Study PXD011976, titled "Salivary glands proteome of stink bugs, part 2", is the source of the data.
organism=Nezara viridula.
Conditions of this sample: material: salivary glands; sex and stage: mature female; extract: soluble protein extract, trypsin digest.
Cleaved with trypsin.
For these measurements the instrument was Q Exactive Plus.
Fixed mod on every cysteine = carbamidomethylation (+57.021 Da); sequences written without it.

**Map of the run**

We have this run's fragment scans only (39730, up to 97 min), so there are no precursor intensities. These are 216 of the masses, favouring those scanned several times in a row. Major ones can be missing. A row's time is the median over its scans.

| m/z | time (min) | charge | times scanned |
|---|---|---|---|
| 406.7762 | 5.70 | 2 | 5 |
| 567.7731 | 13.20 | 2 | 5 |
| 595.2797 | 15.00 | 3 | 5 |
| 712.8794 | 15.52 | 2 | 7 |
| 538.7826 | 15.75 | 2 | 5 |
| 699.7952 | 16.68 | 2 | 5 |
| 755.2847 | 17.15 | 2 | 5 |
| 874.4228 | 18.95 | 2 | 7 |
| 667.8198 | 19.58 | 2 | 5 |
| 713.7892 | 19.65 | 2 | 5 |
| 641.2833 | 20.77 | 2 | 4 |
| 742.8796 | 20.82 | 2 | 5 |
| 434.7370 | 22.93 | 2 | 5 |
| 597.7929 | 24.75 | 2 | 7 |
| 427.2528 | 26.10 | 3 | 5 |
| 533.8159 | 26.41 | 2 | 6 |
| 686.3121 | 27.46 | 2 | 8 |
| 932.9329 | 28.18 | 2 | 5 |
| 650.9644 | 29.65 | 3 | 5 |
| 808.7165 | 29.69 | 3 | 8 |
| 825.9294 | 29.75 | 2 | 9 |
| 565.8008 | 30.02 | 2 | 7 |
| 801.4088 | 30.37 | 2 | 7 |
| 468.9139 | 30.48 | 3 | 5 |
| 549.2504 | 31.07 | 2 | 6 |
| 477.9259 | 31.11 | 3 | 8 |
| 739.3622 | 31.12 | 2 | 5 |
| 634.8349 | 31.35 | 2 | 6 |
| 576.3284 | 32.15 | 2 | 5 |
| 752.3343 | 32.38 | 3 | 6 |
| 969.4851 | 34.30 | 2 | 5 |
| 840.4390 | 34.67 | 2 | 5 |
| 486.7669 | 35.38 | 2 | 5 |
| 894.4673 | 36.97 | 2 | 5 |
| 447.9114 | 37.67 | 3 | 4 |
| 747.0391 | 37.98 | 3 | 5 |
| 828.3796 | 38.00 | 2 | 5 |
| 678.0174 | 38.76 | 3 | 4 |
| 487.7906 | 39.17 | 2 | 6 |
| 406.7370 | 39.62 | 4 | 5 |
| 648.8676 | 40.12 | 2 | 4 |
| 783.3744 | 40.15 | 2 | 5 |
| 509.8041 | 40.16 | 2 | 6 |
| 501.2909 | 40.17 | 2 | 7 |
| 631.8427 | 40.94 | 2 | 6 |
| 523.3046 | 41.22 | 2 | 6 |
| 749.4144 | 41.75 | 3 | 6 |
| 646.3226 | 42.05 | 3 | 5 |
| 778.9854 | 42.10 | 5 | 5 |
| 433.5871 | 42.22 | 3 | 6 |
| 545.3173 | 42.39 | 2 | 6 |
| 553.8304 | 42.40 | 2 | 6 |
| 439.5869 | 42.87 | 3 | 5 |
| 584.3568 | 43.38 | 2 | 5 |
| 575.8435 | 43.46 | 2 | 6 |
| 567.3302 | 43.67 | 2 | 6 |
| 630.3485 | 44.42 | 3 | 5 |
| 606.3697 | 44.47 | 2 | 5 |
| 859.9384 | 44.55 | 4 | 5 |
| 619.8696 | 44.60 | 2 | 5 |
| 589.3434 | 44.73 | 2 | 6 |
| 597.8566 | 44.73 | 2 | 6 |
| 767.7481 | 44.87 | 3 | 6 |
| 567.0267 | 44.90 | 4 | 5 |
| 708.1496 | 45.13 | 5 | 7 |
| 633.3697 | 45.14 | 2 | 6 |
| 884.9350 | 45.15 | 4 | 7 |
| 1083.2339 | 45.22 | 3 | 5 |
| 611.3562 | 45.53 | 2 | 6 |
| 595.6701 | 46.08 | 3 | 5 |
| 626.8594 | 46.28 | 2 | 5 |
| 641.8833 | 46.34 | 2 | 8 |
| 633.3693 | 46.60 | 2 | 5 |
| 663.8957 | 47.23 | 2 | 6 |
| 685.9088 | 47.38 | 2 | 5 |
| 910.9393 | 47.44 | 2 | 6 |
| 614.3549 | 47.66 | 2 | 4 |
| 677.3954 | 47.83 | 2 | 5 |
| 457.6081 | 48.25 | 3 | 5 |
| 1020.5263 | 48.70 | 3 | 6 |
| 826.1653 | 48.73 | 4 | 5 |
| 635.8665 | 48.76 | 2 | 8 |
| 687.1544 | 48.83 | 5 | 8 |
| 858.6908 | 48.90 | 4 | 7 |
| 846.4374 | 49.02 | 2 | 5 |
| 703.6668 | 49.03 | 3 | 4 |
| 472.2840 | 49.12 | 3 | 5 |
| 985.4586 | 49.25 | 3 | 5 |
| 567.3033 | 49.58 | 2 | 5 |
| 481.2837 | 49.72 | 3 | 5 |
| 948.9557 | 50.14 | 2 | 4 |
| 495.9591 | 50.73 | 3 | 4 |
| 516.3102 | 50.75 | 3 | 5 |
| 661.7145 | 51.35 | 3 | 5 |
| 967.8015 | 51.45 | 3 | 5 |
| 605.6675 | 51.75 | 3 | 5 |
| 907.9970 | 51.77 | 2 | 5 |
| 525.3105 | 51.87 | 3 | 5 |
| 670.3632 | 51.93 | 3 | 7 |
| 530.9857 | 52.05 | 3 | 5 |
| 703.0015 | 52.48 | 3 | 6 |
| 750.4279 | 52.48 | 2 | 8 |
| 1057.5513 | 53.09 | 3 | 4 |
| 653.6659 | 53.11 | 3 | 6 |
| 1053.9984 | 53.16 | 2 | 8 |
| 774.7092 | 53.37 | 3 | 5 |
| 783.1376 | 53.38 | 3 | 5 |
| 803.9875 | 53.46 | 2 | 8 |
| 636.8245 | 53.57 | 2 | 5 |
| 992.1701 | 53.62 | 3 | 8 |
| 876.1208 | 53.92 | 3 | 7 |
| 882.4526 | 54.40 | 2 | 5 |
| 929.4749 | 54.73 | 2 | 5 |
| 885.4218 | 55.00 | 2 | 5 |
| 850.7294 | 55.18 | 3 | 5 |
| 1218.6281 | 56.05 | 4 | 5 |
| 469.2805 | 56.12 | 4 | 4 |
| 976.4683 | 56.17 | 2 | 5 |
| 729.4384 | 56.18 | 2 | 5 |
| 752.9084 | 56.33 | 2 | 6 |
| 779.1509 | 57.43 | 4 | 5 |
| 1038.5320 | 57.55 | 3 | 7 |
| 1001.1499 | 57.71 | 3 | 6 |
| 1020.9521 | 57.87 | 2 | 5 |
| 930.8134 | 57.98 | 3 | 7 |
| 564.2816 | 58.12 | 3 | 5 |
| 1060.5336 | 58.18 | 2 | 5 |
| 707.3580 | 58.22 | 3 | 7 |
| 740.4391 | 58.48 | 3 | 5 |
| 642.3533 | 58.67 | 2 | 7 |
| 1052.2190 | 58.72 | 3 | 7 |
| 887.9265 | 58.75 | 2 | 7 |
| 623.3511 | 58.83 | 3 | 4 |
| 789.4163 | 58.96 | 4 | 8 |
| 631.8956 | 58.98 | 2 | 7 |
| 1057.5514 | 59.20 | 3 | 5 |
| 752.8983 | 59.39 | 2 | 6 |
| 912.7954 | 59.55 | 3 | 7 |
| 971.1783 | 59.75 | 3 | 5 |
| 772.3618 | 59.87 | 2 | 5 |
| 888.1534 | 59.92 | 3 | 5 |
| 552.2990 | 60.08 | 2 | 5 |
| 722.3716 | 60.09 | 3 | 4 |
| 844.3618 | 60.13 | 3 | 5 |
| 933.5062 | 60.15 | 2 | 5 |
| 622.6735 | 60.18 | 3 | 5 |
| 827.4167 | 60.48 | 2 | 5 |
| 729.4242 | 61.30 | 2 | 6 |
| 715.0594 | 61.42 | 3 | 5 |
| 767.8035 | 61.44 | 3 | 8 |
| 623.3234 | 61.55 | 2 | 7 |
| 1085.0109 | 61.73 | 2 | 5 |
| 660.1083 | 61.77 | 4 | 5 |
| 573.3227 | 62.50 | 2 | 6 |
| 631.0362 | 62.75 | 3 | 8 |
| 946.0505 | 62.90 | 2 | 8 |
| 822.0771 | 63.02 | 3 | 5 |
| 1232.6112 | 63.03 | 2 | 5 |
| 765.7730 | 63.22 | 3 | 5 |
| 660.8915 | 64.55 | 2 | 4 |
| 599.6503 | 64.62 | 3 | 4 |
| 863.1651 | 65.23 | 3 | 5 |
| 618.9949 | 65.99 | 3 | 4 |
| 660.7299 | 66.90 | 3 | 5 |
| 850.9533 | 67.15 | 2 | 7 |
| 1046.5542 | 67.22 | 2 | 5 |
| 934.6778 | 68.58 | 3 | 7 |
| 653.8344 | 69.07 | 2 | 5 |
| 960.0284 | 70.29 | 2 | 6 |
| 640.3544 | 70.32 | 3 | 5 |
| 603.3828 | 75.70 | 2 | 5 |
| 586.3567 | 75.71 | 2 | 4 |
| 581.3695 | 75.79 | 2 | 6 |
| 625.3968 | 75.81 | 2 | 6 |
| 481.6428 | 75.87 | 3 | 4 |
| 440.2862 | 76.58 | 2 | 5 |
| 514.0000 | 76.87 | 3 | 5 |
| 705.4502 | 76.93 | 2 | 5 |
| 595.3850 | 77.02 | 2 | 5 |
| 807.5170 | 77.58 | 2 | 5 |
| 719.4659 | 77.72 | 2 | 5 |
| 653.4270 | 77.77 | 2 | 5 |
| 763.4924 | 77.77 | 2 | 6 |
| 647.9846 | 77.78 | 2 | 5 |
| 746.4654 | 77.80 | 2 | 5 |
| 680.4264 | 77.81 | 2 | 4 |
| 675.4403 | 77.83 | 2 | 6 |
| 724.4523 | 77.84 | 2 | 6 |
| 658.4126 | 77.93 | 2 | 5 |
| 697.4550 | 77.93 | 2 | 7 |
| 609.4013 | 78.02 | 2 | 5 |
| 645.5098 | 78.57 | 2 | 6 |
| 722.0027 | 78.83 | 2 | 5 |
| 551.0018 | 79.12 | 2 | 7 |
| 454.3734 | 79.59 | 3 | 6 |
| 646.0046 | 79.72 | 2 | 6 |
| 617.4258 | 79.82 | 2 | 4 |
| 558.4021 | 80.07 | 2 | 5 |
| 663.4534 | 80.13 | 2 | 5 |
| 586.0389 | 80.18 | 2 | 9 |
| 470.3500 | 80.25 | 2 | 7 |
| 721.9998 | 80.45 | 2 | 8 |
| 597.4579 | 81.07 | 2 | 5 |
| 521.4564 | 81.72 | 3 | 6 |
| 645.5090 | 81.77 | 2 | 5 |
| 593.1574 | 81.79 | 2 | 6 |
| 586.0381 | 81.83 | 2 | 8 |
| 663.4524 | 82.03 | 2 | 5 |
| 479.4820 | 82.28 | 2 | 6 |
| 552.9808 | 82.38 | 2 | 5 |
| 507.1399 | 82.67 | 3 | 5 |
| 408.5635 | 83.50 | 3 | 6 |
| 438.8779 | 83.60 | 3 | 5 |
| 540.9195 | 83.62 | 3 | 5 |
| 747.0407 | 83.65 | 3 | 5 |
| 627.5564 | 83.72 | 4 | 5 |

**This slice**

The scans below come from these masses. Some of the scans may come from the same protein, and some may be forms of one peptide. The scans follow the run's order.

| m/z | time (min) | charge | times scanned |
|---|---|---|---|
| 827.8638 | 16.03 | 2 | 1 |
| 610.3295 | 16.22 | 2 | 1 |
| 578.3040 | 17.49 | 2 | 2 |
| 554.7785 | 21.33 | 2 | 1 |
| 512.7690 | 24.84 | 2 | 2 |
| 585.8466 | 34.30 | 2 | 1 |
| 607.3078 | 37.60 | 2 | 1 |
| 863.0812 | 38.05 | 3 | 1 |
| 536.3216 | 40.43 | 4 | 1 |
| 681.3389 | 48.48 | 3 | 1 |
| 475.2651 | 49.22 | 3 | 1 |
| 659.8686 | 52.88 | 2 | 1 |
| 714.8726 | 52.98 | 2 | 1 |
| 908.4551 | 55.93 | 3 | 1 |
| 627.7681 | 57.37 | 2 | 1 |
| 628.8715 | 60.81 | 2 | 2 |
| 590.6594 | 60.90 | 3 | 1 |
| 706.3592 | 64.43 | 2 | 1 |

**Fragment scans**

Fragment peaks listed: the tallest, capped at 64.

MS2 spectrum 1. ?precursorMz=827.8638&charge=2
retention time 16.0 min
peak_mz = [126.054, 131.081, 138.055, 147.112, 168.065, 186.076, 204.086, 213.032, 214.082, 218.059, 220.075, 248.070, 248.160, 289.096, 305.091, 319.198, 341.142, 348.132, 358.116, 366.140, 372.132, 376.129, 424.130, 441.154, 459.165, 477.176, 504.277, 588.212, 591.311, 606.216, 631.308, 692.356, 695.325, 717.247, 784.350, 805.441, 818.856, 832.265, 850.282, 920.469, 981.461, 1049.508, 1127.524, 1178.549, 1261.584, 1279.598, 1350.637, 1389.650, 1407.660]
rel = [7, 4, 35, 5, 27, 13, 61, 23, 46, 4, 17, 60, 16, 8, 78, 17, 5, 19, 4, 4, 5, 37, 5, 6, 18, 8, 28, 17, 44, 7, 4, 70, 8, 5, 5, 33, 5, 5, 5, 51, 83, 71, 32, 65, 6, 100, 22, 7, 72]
Top hit: SCGATEEDITSGQATK
Match probability: 0.99
Other contenders: none
Assignments:
147.112 → y1
218.059 → int(CG)
220.075 → a2
248.070 → b2
248.160 → y2
289.096 → int(CGA)
305.091 → b3
319.198 → y3
348.132 → a4
358.116 → b4-H2O
376.129 → b4
459.165 → b5-H2O
477.176 → b5
504.277 → y5
588.212 → b6-H2O
591.311 → y6
606.216 → b6
692.356 → y7
695.325 → y14-H2O 2+
717.247 → b7-H2O
784.350 → y15 2+
805.441 → y8
818.856 → p-H2O 2+
850.282 → b8
920.469 → y9
1049.508 → y10
1178.549 → y11
1261.584 → y12-H2O
1279.598 → y12
1350.637 → y13
1389.650 → y14-H2O
1407.660 → y14

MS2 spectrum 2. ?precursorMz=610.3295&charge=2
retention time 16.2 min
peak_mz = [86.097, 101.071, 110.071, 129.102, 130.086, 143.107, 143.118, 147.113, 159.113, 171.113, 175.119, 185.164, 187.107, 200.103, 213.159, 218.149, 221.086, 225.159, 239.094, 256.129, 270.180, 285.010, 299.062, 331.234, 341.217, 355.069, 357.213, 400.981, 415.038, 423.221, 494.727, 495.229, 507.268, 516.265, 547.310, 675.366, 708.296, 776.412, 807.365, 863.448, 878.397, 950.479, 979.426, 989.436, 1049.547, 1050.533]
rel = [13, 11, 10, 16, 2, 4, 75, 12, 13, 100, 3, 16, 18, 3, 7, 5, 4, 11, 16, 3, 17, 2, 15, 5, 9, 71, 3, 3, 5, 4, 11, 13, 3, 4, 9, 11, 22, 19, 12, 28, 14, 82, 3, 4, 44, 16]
Top hit: AVVSSTQSEIAK
Match probability: 0.99
Other contenders: none
Assignments:
86.097 → immonium L/I
101.071 → immonium Q
129.102 → y1-H2O
130.086 → y1-NH3
143.118 → a2
147.113 → y1
159.113 → int(VS-CO)
171.113 → b2
187.107 → int(VS)
218.149 → y2
270.180 → b3
331.234 → y3
357.213 → b4
423.221 → y8-H2O 2+
547.310 → y5
675.366 → y6
776.412 → y7
863.448 → y8
950.479 → y9
1049.547 → y10
Apparently also in the isolation window: VLQAVGCESGAK, charge 2, m/z 609.81; its peaks: b2 213.159, b3 341.217, y7 708.296, y8 807.365, y9 878.397

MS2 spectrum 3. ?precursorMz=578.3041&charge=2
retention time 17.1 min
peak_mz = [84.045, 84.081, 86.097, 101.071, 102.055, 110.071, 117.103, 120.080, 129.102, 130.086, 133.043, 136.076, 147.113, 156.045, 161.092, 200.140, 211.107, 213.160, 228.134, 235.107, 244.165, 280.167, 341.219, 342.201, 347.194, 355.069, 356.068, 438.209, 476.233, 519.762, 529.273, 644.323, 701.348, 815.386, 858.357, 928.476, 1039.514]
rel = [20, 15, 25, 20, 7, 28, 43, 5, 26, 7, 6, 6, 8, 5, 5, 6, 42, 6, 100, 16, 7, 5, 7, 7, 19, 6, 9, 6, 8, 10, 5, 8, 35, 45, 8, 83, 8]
Top hit: VQLNGPAEAEK
Match probability: 0.99
Other contenders: none
Assignments:
84.045 → immonium E-H2O
84.081 → immonium K-NH3
86.097 → immonium L/I
101.071 → immonium Q
102.055 → immonium E
129.102 → y1-H2O
130.086 → y1-NH3
147.113 → y1
200.140 → a2
211.107 → b2-NH3
228.134 → b2
341.219 → b3
347.194 → y3
476.233 → y4
519.762 → y10-H2O 2+
644.323 → y6
701.348 → y7
815.386 → y8
928.476 → y9
1039.514 → y10-NH3

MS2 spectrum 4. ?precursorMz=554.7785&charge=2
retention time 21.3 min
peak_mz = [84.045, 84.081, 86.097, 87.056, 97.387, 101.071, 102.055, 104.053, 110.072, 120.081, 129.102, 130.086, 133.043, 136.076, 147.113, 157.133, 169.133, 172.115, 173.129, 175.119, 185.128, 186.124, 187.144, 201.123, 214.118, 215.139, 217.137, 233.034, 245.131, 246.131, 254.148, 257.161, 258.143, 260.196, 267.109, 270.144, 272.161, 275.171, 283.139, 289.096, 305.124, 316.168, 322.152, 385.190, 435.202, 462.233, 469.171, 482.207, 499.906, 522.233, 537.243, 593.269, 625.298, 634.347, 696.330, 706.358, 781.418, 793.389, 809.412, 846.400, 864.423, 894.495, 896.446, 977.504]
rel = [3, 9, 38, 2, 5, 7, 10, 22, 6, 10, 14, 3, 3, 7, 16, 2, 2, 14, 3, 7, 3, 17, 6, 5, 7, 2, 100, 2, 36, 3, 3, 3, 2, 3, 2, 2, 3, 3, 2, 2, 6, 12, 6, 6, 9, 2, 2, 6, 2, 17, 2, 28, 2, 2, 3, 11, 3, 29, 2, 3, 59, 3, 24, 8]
Top hit: MLASLASCQK
Match probability: 0.99
Other contenders: none
Assignments:
84.045 → immonium Q-NH3
84.081 → immonium K-NH3
86.097 → immonium L/I
101.071 → immonium Q
104.053 → immonium M
129.102 → y1-H2O
130.086 → y1-NH3
133.043 → immonium C(cam)
147.113 → y1
157.133 → int(LA-CO)
173.129 → int(SL-CO)
185.128 → int(LA)
201.123 → int(SL)
217.137 → a2
245.131 → b2
254.148 → int(LAS-H2O)
257.161 → y2-H2O
258.143 → y2-NH3
272.161 → int(LAS)
275.171 → y2
289.096 → int(CQ)
316.168 → b3
385.190 → b4-H2O
435.202 → y3
522.233 → y4
593.269 → y5
706.358 → y6
793.389 → y7
864.423 → y8
977.504 → y9

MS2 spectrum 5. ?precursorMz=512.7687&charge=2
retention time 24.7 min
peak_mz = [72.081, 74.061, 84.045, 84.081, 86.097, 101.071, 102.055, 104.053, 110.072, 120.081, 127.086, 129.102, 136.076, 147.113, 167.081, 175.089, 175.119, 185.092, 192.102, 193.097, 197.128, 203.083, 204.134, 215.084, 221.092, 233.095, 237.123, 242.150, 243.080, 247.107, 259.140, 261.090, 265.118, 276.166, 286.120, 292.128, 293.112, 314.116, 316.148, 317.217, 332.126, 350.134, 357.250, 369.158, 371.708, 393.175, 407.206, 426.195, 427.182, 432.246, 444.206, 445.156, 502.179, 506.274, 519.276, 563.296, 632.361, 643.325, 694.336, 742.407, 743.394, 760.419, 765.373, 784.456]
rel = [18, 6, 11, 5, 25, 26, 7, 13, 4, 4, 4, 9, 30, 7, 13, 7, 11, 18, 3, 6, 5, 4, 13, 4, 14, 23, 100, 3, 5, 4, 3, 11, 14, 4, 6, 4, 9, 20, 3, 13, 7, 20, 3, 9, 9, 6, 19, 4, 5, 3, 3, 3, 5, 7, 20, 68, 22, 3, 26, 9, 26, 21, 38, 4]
Top hit: QTYISDLGK
Match probability: 0.90
Other contenders: none
Assignments:
74.061 → immonium T
84.045 → immonium Q-NH3
84.081 → immonium K-NH3
86.097 → immonium L/I
101.071 → a1
129.102 → y1-H2O
136.076 → immonium Y
147.113 → y1
204.134 → y2
316.148 → int(ISD)
317.217 → y3
393.175 → b3
432.246 → y4
519.276 → y5
632.361 → y6
Apparently also in the isolation window: EMAMGVMTR, charge 2, m/z 513.23; its peaks: y1 175.119, b2 261.090, y2 276.166, b3 332.126, y3 407.206, y4 506.274, y5 563.296, y6 694.336, y7 765.373

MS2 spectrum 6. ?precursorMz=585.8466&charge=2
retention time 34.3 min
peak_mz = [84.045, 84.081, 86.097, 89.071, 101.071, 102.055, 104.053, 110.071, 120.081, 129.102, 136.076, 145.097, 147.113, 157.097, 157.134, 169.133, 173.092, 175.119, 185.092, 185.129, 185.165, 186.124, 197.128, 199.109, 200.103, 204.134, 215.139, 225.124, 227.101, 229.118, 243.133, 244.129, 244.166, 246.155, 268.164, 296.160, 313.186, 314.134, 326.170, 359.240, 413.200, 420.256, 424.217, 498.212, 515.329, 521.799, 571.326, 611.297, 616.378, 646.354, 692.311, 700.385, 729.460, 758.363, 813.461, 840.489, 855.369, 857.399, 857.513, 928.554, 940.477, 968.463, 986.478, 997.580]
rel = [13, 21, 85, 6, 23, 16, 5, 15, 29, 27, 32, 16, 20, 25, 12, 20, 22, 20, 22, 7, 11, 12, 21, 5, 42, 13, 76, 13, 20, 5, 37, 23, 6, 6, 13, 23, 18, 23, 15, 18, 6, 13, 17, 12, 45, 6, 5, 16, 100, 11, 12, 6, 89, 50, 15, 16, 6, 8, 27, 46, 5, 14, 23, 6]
Top hit: ELAQLTGVIAR
Match probability: 0.99
Other contenders: none
Assignments:
84.045 → immonium E-H2O
86.097 → immonium L/I
101.071 → immonium Q
102.055 → a1
129.102 → int(GV-CO)
157.097 → int(GV)
157.134 → int(LA-CO)
175.119 → y1
185.129 → int(LA)
200.103 → int(AQ)
215.139 → a2
225.124 → b2-H2O
243.133 → b2
246.155 → y2
296.160 → b3-H2O
313.186 → int(LAQ)
359.240 → y3
420.256 → y8-H2O 2+
424.217 → b4-H2O
515.329 → y5
616.378 → y6
729.460 → y7
840.489 → y8-NH3
857.513 → y8
928.554 → y9

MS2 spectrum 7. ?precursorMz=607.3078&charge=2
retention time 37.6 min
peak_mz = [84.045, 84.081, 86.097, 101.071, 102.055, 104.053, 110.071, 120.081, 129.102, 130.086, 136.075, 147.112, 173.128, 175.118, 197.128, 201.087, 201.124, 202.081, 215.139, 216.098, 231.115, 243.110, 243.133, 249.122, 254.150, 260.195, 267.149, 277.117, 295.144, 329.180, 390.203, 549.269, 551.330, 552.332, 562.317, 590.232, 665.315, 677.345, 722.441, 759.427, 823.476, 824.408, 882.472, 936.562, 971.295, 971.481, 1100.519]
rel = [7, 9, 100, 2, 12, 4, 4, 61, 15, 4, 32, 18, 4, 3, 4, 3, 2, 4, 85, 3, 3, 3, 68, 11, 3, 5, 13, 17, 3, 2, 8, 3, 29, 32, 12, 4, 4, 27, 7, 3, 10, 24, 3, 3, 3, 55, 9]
Top hit: LEFFDSNTIK
Match probability: 0.99
Other contenders: none
Assignments:
84.045 → immonium E-H2O
84.081 → immonium K-NH3
86.097 → immonium L/I
102.055 → immonium E
120.081 → immonium F
129.102 → y1-H2O
130.086 → y1-NH3
147.112 → y1
202.081 → int(SN)
215.139 → a2
216.098 → int(NT)
243.133 → b2
249.122 → int(EF-CO)
260.195 → y2
267.149 → int(FF-CO)
277.117 → int(EF)
295.144 → int(FF)
329.180 → int(NTI)
390.203 → b3
562.317 → y5
677.345 → y6
824.408 → y7
971.481 → y8
1100.519 → y9

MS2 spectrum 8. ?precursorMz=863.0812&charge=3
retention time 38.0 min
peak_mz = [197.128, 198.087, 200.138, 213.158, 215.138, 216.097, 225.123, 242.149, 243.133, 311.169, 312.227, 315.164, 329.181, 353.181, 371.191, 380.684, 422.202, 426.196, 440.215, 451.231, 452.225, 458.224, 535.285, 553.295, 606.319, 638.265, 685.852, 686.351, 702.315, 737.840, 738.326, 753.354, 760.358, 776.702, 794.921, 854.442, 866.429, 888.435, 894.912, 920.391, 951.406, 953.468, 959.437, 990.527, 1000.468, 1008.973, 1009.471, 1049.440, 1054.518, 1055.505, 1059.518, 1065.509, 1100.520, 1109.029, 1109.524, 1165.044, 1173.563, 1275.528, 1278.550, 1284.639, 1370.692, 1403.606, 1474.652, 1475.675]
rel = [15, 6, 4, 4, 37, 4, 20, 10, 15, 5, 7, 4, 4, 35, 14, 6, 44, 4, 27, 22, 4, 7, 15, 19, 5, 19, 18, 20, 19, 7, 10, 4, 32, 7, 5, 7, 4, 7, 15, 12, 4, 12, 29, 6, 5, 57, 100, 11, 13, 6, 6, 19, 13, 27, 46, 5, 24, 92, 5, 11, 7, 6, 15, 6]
Top hit: ELQSIVENSIAKPEECPPDFER
Match probability: 0.99
Other contenders: none
Assignments:
198.087 → int(QS-H2O)
200.138 → int(AK)
213.158 → int(IV)
215.138 → a2
216.097 → int(QS)
225.123 → b2-H2O
242.149 → int(LQ)
243.133 → b2
311.169 → int(LQS-H2O)
315.164 → int(NSI)
329.181 → int(LQS)
353.181 → b3-H2O
371.191 → b3
380.684 → y6 2+
440.215 → b4-H2O
451.231 → y3
458.224 → b4
553.295 → b5-H2O
638.265 → y10 2+
702.315 → y11 2+
737.840 → y12 2+
760.358 → y6
894.912 → y15 2+
920.391 → y7
959.437 → y16 2+
1000.468 → y17-NH3 2+
1008.973 → y17 2+
1009.471 → y17 2+ M+1
1049.440 → y8
1065.509 → y18 2+
1100.520 → y19-NH3 2+
1109.029 → y19 2+
1109.524 → y19 2+ M+1
1275.528 → y10
1403.606 → y11
1474.652 → y12

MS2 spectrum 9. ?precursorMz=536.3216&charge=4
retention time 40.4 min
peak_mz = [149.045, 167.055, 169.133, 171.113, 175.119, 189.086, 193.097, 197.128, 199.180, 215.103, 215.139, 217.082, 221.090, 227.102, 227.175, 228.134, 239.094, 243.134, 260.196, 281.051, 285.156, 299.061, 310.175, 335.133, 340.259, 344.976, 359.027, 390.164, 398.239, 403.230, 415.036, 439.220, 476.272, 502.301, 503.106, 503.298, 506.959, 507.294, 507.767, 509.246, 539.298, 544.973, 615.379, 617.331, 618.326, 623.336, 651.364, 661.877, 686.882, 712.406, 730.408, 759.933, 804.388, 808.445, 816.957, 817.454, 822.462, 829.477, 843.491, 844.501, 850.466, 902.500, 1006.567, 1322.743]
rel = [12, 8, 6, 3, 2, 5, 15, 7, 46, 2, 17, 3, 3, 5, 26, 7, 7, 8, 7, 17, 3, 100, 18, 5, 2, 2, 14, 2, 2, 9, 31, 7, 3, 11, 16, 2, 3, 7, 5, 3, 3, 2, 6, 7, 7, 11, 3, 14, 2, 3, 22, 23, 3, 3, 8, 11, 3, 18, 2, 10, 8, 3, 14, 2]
Top hit: LILGINPVTSKPDHLLNVAK
Match probability: 0.85
Other contenders: something else (0.15)
Assignments:
199.180 → a2
227.175 → b2
285.156 → int(GIN)
340.259 → b3
398.239 → int(LGIN)
506.959 → y14 3+
544.973 → y15 3+
661.877 → y12 2+
759.933 → y14 2+
808.445 → y15-NH3 2+
816.957 → y15 2+
817.454 → y15 2+ M+1
1006.567 → y9
1322.743 → y12
Apparently also in the isolation window: EIVDLVLDR, charge 2, m/z 536.31; its peaks: y1 175.119, b2 243.134, y3 403.230, y4 502.301, y5 615.379, y6 730.408, y7 829.477

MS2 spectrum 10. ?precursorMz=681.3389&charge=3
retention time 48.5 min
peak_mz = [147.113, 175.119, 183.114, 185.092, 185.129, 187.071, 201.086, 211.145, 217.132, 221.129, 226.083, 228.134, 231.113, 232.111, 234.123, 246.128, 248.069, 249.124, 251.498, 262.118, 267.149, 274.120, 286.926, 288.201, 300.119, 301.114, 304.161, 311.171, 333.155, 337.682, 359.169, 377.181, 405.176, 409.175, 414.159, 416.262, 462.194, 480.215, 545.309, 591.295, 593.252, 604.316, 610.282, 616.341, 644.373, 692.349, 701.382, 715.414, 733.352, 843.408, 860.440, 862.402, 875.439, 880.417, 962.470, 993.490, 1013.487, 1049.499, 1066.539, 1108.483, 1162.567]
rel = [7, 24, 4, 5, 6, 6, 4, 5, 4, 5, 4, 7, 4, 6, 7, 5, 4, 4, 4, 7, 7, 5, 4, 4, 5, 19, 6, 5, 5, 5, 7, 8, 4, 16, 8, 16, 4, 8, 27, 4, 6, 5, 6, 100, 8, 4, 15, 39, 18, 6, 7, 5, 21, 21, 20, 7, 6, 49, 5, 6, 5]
Top hit: FTQVQEFISSCVAEQIR
Match probability: 0.99
Other contenders: none
Assignments:
175.119 → y1
201.086 → int(AE)
221.129 → a2
228.134 → int(QV)
231.113 → b2-H2O
248.069 → int(SC)
249.124 → b2
288.201 → y2
359.169 → b3-H2O
377.181 → b3
405.176 → int(QEF)
416.262 → y3
545.309 → y4
604.316 → b5
616.341 → y5
715.414 → y6
733.352 → b6
862.402 → b7-H2O
875.439 → y7
880.417 → b7
962.470 → y8
993.490 → b8
1049.499 → y9

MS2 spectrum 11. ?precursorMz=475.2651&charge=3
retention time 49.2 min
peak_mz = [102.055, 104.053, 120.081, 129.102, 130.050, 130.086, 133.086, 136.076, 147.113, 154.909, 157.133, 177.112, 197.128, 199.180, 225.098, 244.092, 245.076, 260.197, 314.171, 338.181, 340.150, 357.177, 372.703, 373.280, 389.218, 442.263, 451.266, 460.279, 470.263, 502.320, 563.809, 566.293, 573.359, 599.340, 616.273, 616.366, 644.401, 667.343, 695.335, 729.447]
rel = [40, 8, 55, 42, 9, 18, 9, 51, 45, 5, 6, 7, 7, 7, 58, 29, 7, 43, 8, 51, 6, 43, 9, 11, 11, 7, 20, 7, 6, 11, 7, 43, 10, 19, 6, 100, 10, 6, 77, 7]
Top hit: SHLLDEINEILK
Match probability: 0.99
Other contenders: none
Assignments:
102.055 → immonium E
129.102 → y1-H2O
130.086 → y1-NH3
147.113 → y1
225.098 → b2
244.092 → int(NE)
245.076 → int(DE)
260.197 → y2
338.181 → b3
357.177 → int(EIN)
373.280 → y3
451.266 → b4
470.263 → int(INEI)
502.320 → y4
566.293 → b5
599.340 → y5-NH3
616.366 → y5
667.343 → a6
695.335 → b6
729.447 → y6

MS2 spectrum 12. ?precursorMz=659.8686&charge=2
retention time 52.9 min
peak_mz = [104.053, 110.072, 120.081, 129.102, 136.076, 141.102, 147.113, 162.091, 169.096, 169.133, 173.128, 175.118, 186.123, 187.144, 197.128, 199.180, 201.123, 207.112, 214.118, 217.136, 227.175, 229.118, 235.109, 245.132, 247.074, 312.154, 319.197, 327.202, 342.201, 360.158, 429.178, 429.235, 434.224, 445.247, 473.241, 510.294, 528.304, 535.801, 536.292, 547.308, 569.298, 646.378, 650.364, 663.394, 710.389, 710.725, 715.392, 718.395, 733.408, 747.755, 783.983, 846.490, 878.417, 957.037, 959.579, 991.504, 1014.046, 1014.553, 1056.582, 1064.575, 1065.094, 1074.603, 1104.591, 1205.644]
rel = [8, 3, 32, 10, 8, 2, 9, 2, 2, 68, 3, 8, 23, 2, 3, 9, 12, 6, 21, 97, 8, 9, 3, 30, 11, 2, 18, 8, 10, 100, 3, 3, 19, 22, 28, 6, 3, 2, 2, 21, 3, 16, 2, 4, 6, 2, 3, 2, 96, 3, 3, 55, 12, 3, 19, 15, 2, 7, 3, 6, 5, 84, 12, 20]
Top hit: IMDLISVLDTAK
Match probability: 0.99
Other contenders: none
Assignments:
104.053 → immonium M
129.102 → y1-H2O
147.113 → y1
199.180 → int(LI-CO)
201.123 → y2-NH3
217.136 → a2
227.175 → int(LI)
229.118 → int(DL)
245.132 → b2
247.074 → int(MD)
319.197 → y3
342.201 → int(DLI)
360.158 → b3
429.235 → int(DLIS)
434.224 → y4
445.247 → a4
473.241 → b4
547.308 → y5
646.378 → y6
715.392 → y7-H2O
733.408 → y7
846.490 → y8
959.579 → y9
1056.582 → y10-H2O
1074.603 → y10
1205.644 → y11

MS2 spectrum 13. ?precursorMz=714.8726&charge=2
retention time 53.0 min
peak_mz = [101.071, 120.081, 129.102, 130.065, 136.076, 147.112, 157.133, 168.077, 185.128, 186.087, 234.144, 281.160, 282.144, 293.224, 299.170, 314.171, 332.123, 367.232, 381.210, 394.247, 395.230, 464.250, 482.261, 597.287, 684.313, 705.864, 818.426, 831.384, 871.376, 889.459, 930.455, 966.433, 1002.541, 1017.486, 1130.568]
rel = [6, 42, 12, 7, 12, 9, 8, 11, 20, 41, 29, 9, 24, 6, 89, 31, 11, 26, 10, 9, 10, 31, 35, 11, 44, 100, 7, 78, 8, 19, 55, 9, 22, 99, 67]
Top hit: QGLLSVFSDTFSK
Match probability: 0.99
Other contenders: none
Assignments:
101.071 → a1
120.081 → immonium F
129.102 → y1-H2O
147.112 → y1
168.077 → b2-H2O
186.087 → b2
234.144 → y2
281.160 → b3-H2O
282.144 → b3-NH3
299.170 → b3
381.210 → y3
394.247 → b4-H2O
395.230 → b4-NH3
464.250 → y4-H2O
482.261 → y4
597.287 → y5
684.313 → y6
705.864 → p-H2O 2+
831.384 → y7
930.455 → y8
1017.486 → y9
1130.568 → y10

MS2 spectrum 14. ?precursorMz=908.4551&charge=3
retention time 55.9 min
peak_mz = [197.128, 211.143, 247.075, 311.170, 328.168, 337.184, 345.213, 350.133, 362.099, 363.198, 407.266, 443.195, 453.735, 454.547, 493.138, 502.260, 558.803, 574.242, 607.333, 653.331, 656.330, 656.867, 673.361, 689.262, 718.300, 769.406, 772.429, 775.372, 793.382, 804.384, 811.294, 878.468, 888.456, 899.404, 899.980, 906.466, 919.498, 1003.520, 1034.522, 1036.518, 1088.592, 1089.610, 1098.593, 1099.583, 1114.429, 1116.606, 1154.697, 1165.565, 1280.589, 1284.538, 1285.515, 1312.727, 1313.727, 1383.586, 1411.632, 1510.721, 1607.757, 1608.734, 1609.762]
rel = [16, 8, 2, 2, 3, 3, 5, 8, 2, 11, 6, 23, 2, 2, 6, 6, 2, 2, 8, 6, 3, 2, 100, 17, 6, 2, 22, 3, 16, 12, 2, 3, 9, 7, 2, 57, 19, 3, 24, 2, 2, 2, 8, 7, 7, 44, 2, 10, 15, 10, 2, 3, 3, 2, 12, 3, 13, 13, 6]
Top hit: HPEITTNIPLPVMDMDFVPNVSTR
Match probability: 0.99
Other contenders: none
Assignments:
197.128 → int(PV)
211.143 → int(IP)
247.075 → int(MD)
311.170 → int(VPN)
328.168 → int(PVM)
337.184 → y6 2+
362.099 → int(DMD)
363.198 → y3
407.266 → int(PLPV)
443.195 → int(PVMD)
453.735 → b8 2+
493.138 → int(MDMD)
502.260 → b9 2+
558.803 → b10 2+
607.333 → b11 2+
653.331 → int(PLPVMD)
656.330 → y6-NH3
656.867 → b12 2+
673.361 → y6
689.262 → int(PVMDMD)
772.429 → y7
775.372 → b7-H2O
793.382 → b7
804.384 → y14 2+
878.468 → a8
888.456 → b8-H2O
906.466 → b8
919.498 → y8
1003.520 → b9
1034.522 → y9
1098.593 → b10-H2O
1099.583 → b10-NH3
1116.606 → b10
1165.565 → y10
1280.589 → y11
1312.727 → b12
1313.727 → b12 M+1
1411.632 → y12
1607.757 → y14

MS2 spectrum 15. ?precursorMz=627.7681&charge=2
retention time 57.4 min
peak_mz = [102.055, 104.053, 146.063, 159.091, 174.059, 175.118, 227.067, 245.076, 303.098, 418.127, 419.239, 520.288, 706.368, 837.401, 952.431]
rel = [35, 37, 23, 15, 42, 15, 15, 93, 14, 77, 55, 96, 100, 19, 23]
Top hit: [Acetyl]-MEDMWTPFR
Match probability: 0.99
Other contenders: none
Assignments:
102.055 → immonium E
104.053 → immonium M
146.063 → a1
159.091 → immonium W
174.059 → b1
175.118 → y1
227.067 → int(ED-H2O)
245.076 → int(ED)
303.098 → b2
418.127 → b3
419.239 → y3
520.288 → y4
706.368 → y5
837.401 → y6
952.431 → y7

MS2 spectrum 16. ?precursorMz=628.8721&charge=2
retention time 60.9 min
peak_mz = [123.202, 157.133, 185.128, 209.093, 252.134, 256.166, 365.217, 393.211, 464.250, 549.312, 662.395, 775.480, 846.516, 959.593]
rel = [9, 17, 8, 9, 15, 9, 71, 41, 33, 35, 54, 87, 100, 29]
Top hit: EPALALLNFLR
Match probability: 0.99
Other contenders: none
Assignments:
157.133 → int(AL-CO)
185.128 → int(AL)
209.093 → b2-H2O
256.166 → int(ALA)
393.211 → b4-H2O
464.250 → b5-H2O
549.312 → y4
662.395 → y5
775.480 → y6
846.516 → y7
959.593 → y8

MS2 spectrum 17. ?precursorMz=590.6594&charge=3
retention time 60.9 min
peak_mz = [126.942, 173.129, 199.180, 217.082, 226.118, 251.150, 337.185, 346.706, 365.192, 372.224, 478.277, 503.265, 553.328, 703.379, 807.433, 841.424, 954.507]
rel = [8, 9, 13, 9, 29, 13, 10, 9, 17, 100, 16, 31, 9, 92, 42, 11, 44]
Top hit: IHNLITDFISLMPQK
Match probability: 0.99
Other contenders: none
Assignments:
217.082 → int(TD)
226.118 → int(PQ)
251.150 → b2
346.706 → b6 2+
365.192 → b3
372.224 → y3
478.277 → b4
503.265 → y4
703.379 → y6
807.433 → b7
954.507 → b8

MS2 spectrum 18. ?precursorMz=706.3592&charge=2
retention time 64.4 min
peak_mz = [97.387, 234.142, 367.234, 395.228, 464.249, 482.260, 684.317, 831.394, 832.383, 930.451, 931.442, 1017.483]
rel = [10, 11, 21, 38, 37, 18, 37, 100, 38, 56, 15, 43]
Relative to scan 13, this peptide measures about 17.03 Da lighter. Recurring here: scan 13's y2, y6, y7 and y9.
Top hit: [Gln->pyro-Glu]-QGLLSVFSDTFSK
Match probability: 0.99
Other contenders: none
Assignments:
234.142 → y2
367.234 → a4
395.228 → b4
464.249 → b5-H2O
482.260 → b5
684.317 → y6
831.394 → y7
930.451 → b9
1017.483 → y9

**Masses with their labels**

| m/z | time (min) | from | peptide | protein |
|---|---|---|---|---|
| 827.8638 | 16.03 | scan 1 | SCGATEEDITSGQATK | COP9 signalosome complex subunit 3 (A0A9P0MM45) |
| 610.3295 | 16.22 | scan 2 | AVVSSTQSEIAK | Nuclear pore complex protein Nup205 (A0A9P0EHB6) |
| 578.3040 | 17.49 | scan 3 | VQLNGPAEAEK | COP9 signalosome complex subunit 3 (A0A9P0MM45) |
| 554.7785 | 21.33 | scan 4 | MLASLASCQK | Nuclear pore complex protein Nup205 (A0A9P0EHB6) |
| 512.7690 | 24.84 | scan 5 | QTYISDLGK | Nuclear pore complex protein Nup205 (A0A9P0EHB6) |
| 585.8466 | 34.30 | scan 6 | ELAQLTGVIAR | Nuclear pore complex protein Nup205 (A0A9P0EHB6) |
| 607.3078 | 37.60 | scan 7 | LEFFDSNTIK | Nuclear pore complex protein Nup205 (A0A9P0EHB6) |
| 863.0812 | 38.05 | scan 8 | ELQSIVENSIAKPEECPPDFER | Nuclear pore complex protein Nup205 (A0A9P0EHB6) |
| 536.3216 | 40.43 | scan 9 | LILGINPVTSKPDHLLNVAK | Nuclear pore complex protein Nup205 (A0A9P0EHB6) |
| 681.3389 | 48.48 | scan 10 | FTQVQEFISSCVAEQIR | COP9 signalosome complex subunit 3 (A0A9P0MM45) |
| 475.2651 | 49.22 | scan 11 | SHLLDEINEILK | Nuclear pore complex protein Nup205 (A0A9P0EHB6) |
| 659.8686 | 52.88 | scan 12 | IMDLISVLDTAK | Nuclear pore complex protein Nup205 (A0A9P0EHB6) |
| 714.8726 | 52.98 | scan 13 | QGLLSVFSDTFSK | Nuclear pore complex protein Nup205 (A0A9P0EHB6) |
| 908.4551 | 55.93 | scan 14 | HPEITTNIPLPVMDMDFVPNVSTR | Nuclear pore complex protein Nup205 (A0A9P0EHB6) |
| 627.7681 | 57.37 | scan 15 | [Acetyl]-MEDMWTPFR | Nuclear pore complex protein Nup205 (A0A9P0EHB6) |
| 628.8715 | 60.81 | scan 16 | EPALALLNFLR | Nuclear pore complex protein Nup205 (A0A9P0EHB6) |
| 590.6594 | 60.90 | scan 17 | IHNLITDFISLMPQK | Nuclear pore complex protein Nup205 (A0A9P0EHB6) |
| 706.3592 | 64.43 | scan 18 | [Gln->pyro-Glu]-QGLLSVFSDTFSK | Nuclear pore complex protein Nup205 (A0A9P0EHB6) |

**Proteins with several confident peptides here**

- Scans 1, 3 and 10: 3 peptides of COP9 signalosome complex subunit 3 (NEZAVI_LOCUS7973, A0A9P0MM45). These scans cover residues 88-104, 337-347 and 418-433 of its 438 residues.
- Scans 2, 4, 5, 6, 7, 8, 9, 11, 12, 13, 14, 15, 16, 17 and 18: 14 peptides of Nuclear pore complex protein Nup205 (NEZAVI_LOCUS5634, A0A9P0EHB6). These scans cover residues 1-31, 175-186, 233-243, 383-397, 499-508, 794-813, 1078-1087, 1133-1144, 1202-1213, 1228-1236, 1461-1484, 1543-1553 and 1812-1824 of its 1859 residues.